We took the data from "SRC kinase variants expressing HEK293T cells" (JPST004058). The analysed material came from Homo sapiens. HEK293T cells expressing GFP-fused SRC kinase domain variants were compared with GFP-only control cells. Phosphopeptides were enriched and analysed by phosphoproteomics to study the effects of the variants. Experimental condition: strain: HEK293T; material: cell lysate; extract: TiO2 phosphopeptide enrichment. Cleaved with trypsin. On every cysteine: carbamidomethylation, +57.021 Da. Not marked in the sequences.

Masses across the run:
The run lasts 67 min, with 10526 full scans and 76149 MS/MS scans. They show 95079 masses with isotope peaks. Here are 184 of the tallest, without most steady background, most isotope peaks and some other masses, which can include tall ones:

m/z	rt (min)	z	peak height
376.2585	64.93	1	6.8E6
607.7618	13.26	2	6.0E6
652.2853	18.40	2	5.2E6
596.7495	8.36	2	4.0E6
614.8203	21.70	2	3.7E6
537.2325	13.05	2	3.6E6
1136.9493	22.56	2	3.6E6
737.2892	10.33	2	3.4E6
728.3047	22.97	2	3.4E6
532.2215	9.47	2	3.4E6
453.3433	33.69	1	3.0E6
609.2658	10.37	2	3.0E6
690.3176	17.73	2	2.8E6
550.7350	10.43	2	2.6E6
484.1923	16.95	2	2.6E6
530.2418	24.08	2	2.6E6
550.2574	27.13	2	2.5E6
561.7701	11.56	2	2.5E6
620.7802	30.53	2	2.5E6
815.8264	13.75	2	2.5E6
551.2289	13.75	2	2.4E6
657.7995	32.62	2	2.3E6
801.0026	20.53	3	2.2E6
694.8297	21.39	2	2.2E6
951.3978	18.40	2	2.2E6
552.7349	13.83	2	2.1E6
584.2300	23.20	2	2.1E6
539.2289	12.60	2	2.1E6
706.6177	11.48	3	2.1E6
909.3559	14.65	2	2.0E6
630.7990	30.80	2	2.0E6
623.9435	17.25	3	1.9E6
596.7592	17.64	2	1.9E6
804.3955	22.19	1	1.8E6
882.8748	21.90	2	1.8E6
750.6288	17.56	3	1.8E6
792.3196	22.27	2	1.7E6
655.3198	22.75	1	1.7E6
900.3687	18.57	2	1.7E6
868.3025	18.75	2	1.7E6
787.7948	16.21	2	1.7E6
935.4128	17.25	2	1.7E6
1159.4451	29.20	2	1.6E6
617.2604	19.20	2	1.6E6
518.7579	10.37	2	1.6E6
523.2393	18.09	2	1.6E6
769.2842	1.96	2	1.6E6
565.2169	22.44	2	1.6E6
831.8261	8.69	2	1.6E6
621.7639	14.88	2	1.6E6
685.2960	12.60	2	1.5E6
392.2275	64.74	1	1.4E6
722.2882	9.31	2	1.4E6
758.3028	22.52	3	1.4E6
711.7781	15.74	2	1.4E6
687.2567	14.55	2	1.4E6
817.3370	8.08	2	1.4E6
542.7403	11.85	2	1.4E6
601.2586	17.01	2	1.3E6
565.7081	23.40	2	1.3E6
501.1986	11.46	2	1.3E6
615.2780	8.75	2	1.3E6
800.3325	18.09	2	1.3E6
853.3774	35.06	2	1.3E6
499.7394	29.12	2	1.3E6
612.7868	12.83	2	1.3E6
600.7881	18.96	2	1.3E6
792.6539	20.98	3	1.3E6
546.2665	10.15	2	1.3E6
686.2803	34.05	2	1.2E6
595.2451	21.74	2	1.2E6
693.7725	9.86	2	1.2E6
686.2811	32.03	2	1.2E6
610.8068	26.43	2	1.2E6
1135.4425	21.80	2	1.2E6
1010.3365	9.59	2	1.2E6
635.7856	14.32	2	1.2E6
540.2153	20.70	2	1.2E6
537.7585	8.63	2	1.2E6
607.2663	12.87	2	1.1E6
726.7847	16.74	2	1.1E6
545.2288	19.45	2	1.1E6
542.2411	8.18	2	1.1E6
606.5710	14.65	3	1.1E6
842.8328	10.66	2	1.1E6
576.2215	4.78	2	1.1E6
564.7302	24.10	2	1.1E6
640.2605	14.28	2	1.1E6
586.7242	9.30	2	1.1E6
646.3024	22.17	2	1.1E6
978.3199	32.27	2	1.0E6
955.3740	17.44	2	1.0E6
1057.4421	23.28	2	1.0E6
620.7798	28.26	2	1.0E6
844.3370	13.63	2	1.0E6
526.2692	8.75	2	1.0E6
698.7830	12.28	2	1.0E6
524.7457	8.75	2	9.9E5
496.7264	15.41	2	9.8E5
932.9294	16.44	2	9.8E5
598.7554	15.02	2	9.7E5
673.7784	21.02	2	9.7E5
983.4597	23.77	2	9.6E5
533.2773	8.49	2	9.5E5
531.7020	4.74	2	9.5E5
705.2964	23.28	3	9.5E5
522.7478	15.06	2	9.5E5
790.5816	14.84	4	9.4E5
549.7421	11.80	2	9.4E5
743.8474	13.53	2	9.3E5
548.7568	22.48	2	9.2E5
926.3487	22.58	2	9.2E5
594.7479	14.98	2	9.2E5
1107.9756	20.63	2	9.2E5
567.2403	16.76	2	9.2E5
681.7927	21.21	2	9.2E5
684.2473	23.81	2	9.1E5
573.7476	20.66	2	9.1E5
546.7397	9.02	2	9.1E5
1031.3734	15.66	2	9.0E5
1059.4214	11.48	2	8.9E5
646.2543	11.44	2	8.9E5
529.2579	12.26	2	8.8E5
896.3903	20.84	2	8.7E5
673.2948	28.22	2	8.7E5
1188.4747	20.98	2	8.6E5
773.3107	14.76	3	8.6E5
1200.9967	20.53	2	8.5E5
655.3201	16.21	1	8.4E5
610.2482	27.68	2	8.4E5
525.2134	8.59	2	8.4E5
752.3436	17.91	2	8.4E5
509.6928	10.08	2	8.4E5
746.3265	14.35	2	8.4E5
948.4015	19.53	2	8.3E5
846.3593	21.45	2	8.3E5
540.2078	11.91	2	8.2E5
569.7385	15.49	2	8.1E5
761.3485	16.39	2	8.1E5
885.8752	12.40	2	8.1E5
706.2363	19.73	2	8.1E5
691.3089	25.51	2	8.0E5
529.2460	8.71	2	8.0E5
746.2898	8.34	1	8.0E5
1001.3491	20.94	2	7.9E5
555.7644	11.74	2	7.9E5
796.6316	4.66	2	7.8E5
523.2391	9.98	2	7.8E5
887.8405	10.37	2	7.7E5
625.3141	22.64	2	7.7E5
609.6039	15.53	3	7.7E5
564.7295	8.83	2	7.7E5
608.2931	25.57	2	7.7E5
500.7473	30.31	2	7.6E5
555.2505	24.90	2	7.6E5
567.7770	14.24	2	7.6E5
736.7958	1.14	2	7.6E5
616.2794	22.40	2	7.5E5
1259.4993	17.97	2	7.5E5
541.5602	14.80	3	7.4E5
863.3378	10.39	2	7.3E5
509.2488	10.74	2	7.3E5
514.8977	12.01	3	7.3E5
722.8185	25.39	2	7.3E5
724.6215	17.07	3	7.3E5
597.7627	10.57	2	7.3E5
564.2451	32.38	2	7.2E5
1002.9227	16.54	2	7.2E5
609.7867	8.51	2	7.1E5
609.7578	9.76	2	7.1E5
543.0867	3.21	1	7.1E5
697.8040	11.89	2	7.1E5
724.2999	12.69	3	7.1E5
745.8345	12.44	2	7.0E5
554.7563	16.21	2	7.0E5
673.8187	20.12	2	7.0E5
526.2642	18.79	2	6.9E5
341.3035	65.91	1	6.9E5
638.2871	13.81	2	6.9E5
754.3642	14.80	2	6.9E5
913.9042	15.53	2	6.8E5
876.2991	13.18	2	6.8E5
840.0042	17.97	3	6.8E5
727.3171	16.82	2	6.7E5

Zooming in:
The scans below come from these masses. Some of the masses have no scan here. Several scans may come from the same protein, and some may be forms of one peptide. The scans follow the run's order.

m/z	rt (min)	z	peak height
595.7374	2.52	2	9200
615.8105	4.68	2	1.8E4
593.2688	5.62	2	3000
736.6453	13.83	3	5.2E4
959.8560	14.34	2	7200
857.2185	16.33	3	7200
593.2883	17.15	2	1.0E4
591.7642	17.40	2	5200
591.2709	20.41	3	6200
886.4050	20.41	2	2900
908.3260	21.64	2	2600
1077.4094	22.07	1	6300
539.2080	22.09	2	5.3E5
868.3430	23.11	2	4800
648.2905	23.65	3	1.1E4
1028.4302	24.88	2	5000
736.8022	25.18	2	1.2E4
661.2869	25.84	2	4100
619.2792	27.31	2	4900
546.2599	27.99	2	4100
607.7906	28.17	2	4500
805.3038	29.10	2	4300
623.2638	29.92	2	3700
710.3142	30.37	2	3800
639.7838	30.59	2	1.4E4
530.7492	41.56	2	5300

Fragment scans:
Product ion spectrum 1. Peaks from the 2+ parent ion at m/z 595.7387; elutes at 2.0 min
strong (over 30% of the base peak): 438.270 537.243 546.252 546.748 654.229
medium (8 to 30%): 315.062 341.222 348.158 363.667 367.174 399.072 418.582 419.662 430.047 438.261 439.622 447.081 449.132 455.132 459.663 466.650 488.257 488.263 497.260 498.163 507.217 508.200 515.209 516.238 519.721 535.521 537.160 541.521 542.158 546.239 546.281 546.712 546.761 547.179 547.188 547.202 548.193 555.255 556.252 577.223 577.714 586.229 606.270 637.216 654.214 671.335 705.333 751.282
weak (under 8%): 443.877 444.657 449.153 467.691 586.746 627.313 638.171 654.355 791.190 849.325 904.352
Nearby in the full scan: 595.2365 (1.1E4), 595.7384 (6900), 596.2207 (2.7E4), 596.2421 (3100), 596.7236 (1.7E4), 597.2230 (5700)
Putative peptide: VYSS[Phospho]HSM[Oxidation]GAR, tentative, 40%; VYS[Phospho]SHSM[Oxidation]GAR, speculative, 20%
The site of the modification is ambiguous.
Assigned peaks (top candidate):
mz,ion
444.657,b7^2
537.243,y5
546.748,parent-H3PO4^2
556.252,b5-H3PO4
654.229,b5

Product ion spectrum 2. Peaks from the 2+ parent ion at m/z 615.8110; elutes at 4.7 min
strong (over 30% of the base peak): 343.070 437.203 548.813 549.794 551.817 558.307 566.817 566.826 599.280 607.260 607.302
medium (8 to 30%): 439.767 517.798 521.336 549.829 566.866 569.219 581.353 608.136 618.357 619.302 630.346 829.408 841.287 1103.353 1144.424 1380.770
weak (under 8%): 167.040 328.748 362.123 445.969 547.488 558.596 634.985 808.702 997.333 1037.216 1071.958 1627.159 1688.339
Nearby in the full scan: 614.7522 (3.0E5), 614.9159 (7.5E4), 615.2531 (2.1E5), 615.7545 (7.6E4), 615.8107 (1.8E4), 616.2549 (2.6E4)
Putative peptide: no reliable match

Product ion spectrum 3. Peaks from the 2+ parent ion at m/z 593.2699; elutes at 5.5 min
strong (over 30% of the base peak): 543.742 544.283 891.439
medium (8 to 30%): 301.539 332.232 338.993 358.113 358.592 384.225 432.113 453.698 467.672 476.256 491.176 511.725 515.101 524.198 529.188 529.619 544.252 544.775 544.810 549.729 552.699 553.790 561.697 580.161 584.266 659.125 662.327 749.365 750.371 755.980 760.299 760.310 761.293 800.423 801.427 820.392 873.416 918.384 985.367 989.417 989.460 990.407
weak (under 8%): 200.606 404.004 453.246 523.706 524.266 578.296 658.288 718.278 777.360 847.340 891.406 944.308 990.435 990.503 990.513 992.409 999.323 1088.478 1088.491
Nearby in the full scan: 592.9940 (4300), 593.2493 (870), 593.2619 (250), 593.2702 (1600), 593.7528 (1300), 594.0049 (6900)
Putative peptide: PVAASTCS[Phospho]GKK, good, 85%; PVAAST[Phospho]CSGKK, speculative, 10%
The site of the modification is ambiguous.
Assigned peaks (top candidate):
mz,ion
332.232,y3
544.283,parent-H3PO4^2
584.266,parent-H2O^2
662.327,y6-H3PO4
749.365,y7-H3PO4
760.310,y6
820.392,y8-H3PO4
847.340,y7
891.439,y9-H3PO4
918.384,y8
989.417,y9
990.503,y10-H3PO4
1088.478,y10

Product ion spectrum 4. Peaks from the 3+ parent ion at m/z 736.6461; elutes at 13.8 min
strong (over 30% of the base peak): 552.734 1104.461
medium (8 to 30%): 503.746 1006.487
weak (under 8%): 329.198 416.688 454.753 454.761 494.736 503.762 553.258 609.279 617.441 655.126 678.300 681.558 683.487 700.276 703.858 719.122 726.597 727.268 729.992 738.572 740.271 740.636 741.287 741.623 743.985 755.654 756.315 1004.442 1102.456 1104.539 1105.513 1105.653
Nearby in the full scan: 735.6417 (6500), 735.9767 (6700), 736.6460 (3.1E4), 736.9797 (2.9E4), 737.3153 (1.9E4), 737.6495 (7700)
Putative peptide: unknown

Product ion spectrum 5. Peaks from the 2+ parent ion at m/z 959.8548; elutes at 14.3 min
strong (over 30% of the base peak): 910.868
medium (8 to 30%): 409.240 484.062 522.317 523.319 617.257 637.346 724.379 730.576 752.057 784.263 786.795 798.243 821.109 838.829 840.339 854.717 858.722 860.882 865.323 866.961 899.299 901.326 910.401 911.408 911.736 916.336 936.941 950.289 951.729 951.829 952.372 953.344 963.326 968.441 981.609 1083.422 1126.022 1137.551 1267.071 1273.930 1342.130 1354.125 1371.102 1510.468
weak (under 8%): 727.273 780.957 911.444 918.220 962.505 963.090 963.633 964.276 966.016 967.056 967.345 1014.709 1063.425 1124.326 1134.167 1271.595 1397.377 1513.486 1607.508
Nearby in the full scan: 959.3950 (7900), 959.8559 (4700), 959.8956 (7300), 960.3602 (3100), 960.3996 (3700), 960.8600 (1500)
Putative peptide: GSSDGRGS[Phospho]DS[Phospho]ESDLPHR, fair, 80%; GSSDGRGS[Phospho]DSES[Phospho]DLPHR, speculative, 15%
The site of the modification is ambiguous.
Assigned peaks (top candidate):
mz,ion
522.317,y4
617.257,b7
637.346,y5
724.379,y6
784.263,b8
786.795,y13^2
838.829,y15-H3PO4^2
899.299,b9
910.868,parent-H3PO4^2
1397.377,b13
1510.468,b14
1607.508,b15

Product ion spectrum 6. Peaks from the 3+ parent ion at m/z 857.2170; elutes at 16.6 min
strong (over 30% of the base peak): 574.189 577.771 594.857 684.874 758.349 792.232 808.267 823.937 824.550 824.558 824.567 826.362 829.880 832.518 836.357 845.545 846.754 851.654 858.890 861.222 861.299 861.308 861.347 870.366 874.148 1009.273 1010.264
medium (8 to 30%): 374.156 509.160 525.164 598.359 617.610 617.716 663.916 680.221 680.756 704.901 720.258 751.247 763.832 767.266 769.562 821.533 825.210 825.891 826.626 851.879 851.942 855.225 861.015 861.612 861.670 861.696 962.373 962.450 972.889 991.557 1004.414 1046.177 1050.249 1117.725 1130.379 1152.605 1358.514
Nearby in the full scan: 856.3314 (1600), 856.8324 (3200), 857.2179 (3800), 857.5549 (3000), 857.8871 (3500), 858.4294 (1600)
Putative peptide: unidentified

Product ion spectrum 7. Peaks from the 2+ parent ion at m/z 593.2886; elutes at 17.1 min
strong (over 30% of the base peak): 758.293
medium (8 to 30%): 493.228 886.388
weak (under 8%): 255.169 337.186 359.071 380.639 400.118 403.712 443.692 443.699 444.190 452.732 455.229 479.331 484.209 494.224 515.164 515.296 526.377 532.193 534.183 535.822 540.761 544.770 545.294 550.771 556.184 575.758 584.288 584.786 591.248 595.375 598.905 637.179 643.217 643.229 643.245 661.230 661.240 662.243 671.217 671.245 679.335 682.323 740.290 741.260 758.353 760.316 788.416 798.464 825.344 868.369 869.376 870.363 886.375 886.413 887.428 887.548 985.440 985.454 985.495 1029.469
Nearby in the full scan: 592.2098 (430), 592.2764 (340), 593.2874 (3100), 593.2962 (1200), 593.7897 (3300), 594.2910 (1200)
Putative peptide: SLVKPENY[Phospho]R, firm, 99%
Assigned peaks:
mz,ion
443.692,y6^2
444.190,y6^2 M+1
493.228,y7^2
515.164,y3-NH3
532.193,y3
540.761,y8-H2O^2
584.288,parent-H2O^2
584.786,parent-H2O^2 M+1
643.229,y4-H2O
661.230,y4
740.290,y5-H2O
741.260,y5-NH3
758.293,y5
868.369,y6-H2O
886.388,y6
985.454,y7

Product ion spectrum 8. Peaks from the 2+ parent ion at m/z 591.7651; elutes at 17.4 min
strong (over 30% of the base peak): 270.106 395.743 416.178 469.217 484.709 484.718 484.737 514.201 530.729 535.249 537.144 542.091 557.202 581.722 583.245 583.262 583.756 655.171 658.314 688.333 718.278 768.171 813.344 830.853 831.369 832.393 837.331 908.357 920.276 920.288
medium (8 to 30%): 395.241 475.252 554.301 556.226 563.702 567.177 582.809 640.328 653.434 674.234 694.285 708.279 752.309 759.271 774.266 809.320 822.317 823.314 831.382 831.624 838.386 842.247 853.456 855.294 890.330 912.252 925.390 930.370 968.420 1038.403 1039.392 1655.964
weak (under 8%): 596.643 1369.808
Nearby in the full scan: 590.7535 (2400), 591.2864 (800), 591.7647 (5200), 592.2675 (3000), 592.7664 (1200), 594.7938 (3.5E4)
Putative peptide: DVHIY[Phospho]EAQK, firm, 99%
Assigned peaks:
mz,ion
416.178,y6^2
475.252,y4
484.718,y7^2
557.202,int IY[Phospho]EA
583.245,parent-NH3^2
708.279,b5
718.278,y5
809.320,a6
813.344,y6-H2O
831.369,y6
837.331,b6
890.330,b7-H2O
908.357,b7
968.420,y7

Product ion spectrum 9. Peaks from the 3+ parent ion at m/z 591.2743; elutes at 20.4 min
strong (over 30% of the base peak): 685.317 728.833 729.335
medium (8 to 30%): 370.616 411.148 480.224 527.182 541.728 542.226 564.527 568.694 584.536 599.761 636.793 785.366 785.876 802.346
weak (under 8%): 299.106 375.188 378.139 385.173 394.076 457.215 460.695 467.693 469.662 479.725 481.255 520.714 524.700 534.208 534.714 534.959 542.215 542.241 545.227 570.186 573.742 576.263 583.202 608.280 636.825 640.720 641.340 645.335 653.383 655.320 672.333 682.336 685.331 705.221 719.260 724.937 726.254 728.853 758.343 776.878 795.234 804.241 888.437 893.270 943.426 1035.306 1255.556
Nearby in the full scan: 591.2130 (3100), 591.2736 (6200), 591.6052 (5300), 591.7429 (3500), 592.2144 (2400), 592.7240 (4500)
Putative peptide: DSLSPGQERPY[Phospho]STVR, good, 95%
Assigned peaks:
mz,ion
385.173,b4-H2O
479.725,y7^2
599.761,y9-NH3^2
608.280,y9^2
636.793,y10^2
685.317,b7
728.833,y12^2
729.335,y12^2 M+1
785.366,y13^2
802.346,y6
1255.556,y10-NH3

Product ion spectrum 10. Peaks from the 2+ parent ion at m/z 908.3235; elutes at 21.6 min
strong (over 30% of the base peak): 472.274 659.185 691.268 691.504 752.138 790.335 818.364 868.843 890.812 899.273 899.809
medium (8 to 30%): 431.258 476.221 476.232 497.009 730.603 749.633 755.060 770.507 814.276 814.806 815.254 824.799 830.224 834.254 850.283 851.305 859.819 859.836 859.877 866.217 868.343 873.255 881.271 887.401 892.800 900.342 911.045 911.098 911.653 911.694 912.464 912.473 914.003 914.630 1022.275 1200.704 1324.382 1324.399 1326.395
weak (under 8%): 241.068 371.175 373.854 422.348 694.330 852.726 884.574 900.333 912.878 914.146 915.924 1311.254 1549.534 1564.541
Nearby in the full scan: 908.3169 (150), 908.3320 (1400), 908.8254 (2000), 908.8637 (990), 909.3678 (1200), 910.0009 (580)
Putative peptide: NHQLY[Phospho]CNDCY[Phospho]LR, good, 90%
Assigned peaks:
mz,ion
476.221,b4-NH3
691.268,y4
851.305,y11^2
899.809,parent-NH3^2
1564.541,y10

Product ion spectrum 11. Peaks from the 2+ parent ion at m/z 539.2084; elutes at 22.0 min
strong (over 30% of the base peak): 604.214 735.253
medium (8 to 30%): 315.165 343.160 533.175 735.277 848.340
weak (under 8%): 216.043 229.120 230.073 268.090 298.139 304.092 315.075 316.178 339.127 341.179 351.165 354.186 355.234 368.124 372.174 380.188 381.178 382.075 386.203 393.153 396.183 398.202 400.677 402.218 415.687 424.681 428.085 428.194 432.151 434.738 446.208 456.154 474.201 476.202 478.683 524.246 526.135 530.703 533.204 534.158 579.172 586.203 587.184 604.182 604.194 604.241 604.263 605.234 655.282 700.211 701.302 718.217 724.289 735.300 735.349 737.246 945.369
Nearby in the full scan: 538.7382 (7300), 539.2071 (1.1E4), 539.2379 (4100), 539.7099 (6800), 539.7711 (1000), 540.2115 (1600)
Putative peptide: GGDLMAY[Phospho]DR, firm, 99%
Assigned peaks:
mz,ion
216.043,immonium Y(ph)
229.120,int DL
230.073,b3
315.075,int AY[Phospho]
315.165,a4
343.160,b4
368.124,y5^2
424.681,y6^2
446.208,a5
474.201,b5
530.703,parent-NH3^2
533.175,y3
586.203,y4-H2O
587.184,y4-NH3
604.214,y4
718.217,y5-NH3
735.253,y5
848.340,y6
945.369,y7-H2O

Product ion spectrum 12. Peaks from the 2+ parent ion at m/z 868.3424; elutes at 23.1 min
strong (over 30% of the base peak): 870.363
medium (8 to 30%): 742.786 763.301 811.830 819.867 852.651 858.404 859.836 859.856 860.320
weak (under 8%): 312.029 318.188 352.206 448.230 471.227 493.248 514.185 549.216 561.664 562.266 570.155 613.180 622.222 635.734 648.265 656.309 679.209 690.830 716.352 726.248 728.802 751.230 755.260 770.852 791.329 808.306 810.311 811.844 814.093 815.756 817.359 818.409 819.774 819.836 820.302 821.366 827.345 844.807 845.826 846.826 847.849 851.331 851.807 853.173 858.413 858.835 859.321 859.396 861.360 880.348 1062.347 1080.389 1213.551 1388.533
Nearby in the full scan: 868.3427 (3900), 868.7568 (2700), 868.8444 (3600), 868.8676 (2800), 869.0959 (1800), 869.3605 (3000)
Putative peptide: NHQLY[Phospho]CNDCYLR, speculative, 30%; NHQLYCNDCY[Phospho]LR, speculative, 30%
The site of the modification is ambiguous.
Assigned peaks (top candidate):
mz,ion
493.248,b4
622.222,y8^2
742.786,y10^2
859.321,parent-H2O^2
859.836,parent-NH3^2

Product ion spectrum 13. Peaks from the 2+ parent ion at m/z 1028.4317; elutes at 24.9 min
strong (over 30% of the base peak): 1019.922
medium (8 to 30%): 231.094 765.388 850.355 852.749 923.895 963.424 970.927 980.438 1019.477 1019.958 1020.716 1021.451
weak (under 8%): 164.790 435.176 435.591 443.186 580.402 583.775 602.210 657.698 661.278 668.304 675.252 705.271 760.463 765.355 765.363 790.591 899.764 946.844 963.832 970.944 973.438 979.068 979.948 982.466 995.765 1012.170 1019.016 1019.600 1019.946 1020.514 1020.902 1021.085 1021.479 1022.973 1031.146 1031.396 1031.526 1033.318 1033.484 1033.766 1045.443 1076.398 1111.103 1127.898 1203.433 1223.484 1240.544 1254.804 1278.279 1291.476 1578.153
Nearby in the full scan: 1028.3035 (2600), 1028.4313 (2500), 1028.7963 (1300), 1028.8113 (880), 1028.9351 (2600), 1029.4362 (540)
Putative peptide: QTETEMLY[Phospho]GSAPRTPS[Phospho]K, tentative, 50%; QTETEMLY[Phospho]GSAPRT[Phospho]PSK, speculative, 35%
The site of the modification is ambiguous.
Assigned peaks (top candidate):
mz,ion
443.186,b4-NH3
668.304,y5
765.363,y6
946.844,b16-NH3^2
963.424,y9-NH3
980.438,y9
1019.922,parent-NH3^2
1076.398,b8
1203.433,b10-NH3
1223.484,y10
1291.476,b11

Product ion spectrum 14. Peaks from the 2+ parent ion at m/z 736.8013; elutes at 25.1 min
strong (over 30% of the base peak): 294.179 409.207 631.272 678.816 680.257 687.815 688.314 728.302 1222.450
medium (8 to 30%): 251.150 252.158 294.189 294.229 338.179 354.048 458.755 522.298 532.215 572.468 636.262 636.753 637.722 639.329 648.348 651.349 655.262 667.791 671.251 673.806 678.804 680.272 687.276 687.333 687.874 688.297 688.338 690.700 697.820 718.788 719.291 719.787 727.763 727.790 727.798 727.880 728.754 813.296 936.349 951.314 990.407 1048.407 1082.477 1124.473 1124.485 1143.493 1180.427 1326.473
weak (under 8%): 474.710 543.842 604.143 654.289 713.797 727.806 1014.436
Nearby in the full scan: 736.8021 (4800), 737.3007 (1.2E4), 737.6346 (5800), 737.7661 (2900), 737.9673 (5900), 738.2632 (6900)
Putative peptide: IHSSS[Phospho]DDEIDFK, tentative, 50%; IHSS[Phospho]SDDEIDFK, tentative, 45%; IHS[Phospho]SSDDEIDFK, speculative, 5%
The site of the modification is ambiguous.
Assigned peaks (top candidate):
mz,ion
251.150,b2
294.179,y2
338.179,b3
409.207,y3
522.298,y4
631.272,y11-H3PO4^2
671.251,y11-H2O^2
680.257,y11^2
687.815,parent-H3PO4^2
688.314,parent-H3PO4^2 M+1
727.798,parent-H2O^2
951.314,b8
1048.407,y8
1124.473,y10-H3PO4
1222.450,y10
1326.473,b11

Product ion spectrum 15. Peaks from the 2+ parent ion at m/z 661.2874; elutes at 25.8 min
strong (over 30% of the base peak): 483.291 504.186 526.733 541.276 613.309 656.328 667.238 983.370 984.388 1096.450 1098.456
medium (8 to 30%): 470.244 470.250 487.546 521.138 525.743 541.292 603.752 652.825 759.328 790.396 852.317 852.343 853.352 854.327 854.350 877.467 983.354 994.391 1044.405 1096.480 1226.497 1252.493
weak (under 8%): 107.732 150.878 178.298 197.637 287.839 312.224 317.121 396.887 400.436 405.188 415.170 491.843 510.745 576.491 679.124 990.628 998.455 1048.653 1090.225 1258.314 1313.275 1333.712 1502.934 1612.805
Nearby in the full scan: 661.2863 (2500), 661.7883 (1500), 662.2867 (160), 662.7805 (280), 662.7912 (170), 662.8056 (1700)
Putative peptide: PQLMANYY[Phospho]NK, good, 95%
Assigned peaks:
mz,ion
470.244,b4
504.186,y3
541.276,b5
667.238,y4
852.317,y6
983.370,y7
1044.405,b8-NH3
1096.450,y8

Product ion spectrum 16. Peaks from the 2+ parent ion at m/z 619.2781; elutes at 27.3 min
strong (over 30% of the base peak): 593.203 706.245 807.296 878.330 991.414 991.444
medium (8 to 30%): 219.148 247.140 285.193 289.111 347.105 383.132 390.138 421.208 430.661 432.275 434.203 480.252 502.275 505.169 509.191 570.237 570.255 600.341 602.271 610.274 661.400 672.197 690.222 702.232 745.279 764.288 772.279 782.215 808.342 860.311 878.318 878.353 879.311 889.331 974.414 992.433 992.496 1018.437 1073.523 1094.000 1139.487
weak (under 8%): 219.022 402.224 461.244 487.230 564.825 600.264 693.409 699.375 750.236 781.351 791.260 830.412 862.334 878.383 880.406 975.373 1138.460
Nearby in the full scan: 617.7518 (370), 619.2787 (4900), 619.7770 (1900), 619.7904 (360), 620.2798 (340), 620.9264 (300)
Putative peptide: VFLATNSDY[Phospho]K, firm, 99%
Assigned peaks:
mz,ion
219.148,a2
247.140,b2
390.138,y2
430.661,y7-H2O^2
505.169,y3
610.274,parent-H2O^2
706.245,y5
807.296,y6
830.412,b8-H2O
860.311,y7-H2O
878.330,y7
991.414,y8
1138.460,y9

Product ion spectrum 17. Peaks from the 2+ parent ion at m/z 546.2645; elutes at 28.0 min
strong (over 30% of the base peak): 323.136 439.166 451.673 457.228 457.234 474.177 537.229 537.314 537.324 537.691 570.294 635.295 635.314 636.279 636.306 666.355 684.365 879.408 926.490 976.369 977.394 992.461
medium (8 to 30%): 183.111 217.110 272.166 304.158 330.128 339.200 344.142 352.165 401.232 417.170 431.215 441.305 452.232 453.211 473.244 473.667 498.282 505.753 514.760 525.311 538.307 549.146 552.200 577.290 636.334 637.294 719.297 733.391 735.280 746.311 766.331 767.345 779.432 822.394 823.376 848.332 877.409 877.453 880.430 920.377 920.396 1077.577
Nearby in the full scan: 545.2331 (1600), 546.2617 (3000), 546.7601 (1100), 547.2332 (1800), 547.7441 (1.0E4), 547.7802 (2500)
Putative peptide: VDLEPVS[Phospho]PR, firm, 99%
Assigned peaks:
mz,ion
439.166,y3
457.228,b4
537.314,y5-H3PO4
635.295,y5
666.355,y6-H3PO4
746.311,y6-H2O
779.432,y7-H3PO4
877.409,y7
992.461,y8

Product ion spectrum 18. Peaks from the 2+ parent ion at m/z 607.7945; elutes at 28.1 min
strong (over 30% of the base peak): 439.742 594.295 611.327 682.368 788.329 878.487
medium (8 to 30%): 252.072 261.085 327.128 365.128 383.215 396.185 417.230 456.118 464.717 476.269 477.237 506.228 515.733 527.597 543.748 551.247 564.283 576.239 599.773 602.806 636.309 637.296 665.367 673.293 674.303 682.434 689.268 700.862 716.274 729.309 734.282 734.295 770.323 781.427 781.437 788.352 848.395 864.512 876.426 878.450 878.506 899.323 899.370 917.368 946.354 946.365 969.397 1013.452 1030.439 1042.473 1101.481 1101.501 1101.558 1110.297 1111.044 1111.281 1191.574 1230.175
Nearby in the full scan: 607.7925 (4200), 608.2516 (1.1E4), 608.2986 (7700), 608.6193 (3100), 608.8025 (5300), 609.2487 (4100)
Putative peptide: IAIEDPY[Phospho]SVK, good, 90%
Assigned peaks:
mz,ion
515.733,y8^2
551.247,y9^2
576.239,y4
673.293,y5
770.323,y6-H2O
788.329,y6
899.370,y7-H2O
917.368,y7
969.397,b8
1030.439,y8
1101.481,y9

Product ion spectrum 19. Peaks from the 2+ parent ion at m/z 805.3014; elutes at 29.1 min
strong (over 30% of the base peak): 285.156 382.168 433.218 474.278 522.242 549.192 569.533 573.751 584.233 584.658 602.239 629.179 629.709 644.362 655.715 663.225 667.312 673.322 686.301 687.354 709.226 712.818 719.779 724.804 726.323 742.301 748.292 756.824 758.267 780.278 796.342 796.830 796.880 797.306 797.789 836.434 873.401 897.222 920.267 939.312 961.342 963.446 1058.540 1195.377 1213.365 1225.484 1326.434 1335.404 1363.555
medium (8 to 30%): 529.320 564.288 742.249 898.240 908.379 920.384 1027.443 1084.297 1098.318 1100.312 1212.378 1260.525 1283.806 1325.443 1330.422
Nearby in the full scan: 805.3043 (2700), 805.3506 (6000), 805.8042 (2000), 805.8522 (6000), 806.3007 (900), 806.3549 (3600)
Putative peptide: NGLLNCNDCY[Phospho]MR, firm, 99%
Assigned peaks:
mz,ion
285.156,b3
549.192,y3
663.225,y9^2
709.226,y4
719.779,y10^2
748.292,y11^2
920.267,y6-H2O
1098.318,y7
1212.378,y8
1325.443,y9

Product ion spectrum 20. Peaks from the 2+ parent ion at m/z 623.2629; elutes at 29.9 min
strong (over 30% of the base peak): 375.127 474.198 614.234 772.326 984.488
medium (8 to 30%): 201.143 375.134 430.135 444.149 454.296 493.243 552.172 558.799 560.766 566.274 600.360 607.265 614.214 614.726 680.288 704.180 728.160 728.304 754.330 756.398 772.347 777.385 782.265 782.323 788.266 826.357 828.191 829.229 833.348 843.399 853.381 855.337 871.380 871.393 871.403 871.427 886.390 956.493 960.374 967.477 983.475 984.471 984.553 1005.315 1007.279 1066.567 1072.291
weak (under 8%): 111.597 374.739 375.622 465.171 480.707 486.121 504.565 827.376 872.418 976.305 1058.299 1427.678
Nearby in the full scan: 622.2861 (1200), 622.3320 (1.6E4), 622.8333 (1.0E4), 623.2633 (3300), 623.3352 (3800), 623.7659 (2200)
Putative peptide: KATVY[Phospho]EVIY[Phospho], good, 85%
Assigned peaks:
mz,ion
375.134,y2
444.149,int TVY[Phospho]
474.198,y3
772.326,b6
843.399,a7
853.381,b7-H2O
871.393,b7
984.488,b8

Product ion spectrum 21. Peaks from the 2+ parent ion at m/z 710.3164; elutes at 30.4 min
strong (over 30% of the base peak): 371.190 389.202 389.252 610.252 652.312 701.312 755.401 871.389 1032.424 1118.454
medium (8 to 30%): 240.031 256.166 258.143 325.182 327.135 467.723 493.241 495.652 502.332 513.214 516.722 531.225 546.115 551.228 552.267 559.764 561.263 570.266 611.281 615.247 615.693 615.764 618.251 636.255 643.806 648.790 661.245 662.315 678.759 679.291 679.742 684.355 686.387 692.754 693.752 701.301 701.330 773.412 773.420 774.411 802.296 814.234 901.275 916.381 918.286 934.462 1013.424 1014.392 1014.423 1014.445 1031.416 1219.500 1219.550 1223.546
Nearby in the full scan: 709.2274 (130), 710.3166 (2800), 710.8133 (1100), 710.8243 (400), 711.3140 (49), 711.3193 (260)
Putative peptide: SLTSCSS[Phospho]DITLR, good, 85%; SLTSCS[Phospho]SDITLR, speculative, 15%
The site of the modification is ambiguous.
Assigned peaks (top candidate):
mz,ion
371.190,b4-H2O
389.202,b4
389.252,y3
502.332,y4
531.225,b5-H2O
561.263,y10-H3PO4^2
610.252,y10^2
618.251,b6-H2O
636.255,b6
686.387,y6-H3PO4
701.312,parent-H2O^2
773.412,y7-H3PO4
871.389,y7
918.286,b8
1014.392,y8-NH3
1031.416,y8
1118.454,y9
1219.500,y10

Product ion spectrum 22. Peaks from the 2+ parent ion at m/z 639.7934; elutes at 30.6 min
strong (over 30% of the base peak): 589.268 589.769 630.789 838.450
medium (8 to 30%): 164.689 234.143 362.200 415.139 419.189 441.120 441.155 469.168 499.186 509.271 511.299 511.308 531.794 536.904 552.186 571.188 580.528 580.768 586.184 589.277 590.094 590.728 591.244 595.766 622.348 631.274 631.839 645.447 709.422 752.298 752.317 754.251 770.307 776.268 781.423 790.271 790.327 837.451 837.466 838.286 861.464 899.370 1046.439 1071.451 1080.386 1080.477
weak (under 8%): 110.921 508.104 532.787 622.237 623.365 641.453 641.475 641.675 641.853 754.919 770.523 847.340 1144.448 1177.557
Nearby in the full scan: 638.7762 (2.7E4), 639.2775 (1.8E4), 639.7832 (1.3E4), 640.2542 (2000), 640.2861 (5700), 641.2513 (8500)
Putative peptide: TPY[Phospho]GASIFQSK, firm, 99%
Assigned peaks:
mz,ion
234.143,y2
362.200,y3
509.271,y4
552.186,b5-H2O
589.268,y10^2
622.348,y5
630.789,parent-H2O^2
631.274,parent-NH3^2
752.298,b7-H2O
770.307,b7
837.451,y8
899.370,b8-H2O
1080.477,y9

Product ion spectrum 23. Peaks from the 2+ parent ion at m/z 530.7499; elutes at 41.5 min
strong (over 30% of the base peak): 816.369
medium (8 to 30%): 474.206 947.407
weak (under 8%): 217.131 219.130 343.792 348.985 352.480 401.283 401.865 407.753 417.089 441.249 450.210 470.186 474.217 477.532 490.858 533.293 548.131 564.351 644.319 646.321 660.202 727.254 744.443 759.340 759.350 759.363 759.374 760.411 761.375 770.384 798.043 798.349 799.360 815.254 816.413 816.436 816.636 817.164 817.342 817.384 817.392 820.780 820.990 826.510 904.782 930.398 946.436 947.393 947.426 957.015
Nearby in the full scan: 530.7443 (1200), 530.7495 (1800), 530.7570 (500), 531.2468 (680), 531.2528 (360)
Putative peptide: LMGDY[Phospho]LLR, firm, 99%
Assigned peaks:
mz,ion
401.283,y3
474.206,y7^2
644.319,y4
660.202,b5
759.340,y5
798.349,y6-H2O
816.369,y6
930.398,y7-NH3
947.407,y7

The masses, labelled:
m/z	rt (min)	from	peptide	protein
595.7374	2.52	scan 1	VYSS[Phospho]HSM[Oxidation]GAR (only a guess)	NCKAP5L, if the peptide is right
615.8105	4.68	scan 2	no label	-
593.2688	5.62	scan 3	PVAASTCS[Phospho]GKK (site uncertain)	PRC1
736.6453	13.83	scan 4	no label	-
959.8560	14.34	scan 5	GSSDGRGS[Phospho]DS[Phospho]ESDLPHR (site uncertain)	LIMCH1
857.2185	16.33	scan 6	no label	-
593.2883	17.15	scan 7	SLVKPENY[Phospho]R	VHL
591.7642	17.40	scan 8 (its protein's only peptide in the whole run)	DVHIY[Phospho]EAQK	METTL21A (rests on one peptide)
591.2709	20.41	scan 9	DSLSPGQERPY[Phospho]STVR	PELP1
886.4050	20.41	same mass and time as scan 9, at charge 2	DSLSPGQERPY[Phospho]STVR	PELP1
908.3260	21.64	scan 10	NHQLY[Phospho]CNDCY[Phospho]LR	LMO7
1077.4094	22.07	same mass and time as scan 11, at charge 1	GGDLMAY[Phospho]DR	HNRNPK
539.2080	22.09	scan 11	GGDLMAY[Phospho]DR	HNRNPK
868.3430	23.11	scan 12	NHQLY[Phospho]CNDCYLR (only a guess)	LMO7, if the peptide is right
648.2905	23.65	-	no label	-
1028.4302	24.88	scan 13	QTETEMLY[Phospho]GSAPRTPS[Phospho]K (site uncertain)	PRC1
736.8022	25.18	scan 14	IHSSS[Phospho]DDEIDFK (site uncertain)	PPP6R3
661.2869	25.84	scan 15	PQLMANYY[Phospho]NK	EIF3A
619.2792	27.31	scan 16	VFLATNSDY[Phospho]K	NT5C2
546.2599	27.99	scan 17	VDLEPVS[Phospho]PR	NCKAP5L
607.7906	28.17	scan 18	IAIEDPY[Phospho]SVK	TUT7
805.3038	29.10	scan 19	NGLLNCNDCY[Phospho]MR	LIMCH1
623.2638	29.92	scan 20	KATVY[Phospho]EVIY[Phospho]	TLE3 (or a close relative)
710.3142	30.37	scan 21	SLTSCSS[Phospho]DITLR (site uncertain)	LMO7
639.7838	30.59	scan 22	TPY[Phospho]GASIFQSK	TLE3 (or a close relative)
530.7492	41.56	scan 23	LMGDY[Phospho]LLR	ZNRD2

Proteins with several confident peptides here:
- Scans 3 and 13: 2 peptides of Protein regulator of cytokinesis 1 (PRC1, O43663). These scans cover residues 457-473 and 525-535 of its 620 residues.
- Scans 5 and 19: 2 peptides of LIM and calponin homology domains-containing protein 1 (LIMCH1, Q9UPQ0). These scans cover residues 224-240 and 1062-1073 of its 1083 residues.
- Scans 10 and 21: 2 peptides of LIM domain only protein 7 (LMO7, Q8WWI1). These scans cover residues 257-268 and 1663-1674 of its 1683 residues. Scan 12 may belong here too.
- Scans 20 and 22: 2 peptides of Transducin-like enhancer protein 3 (TLE3, Q04726). These scans cover residues 729-739 and 764-772 of its 772 residues. Each could also come from a close relative.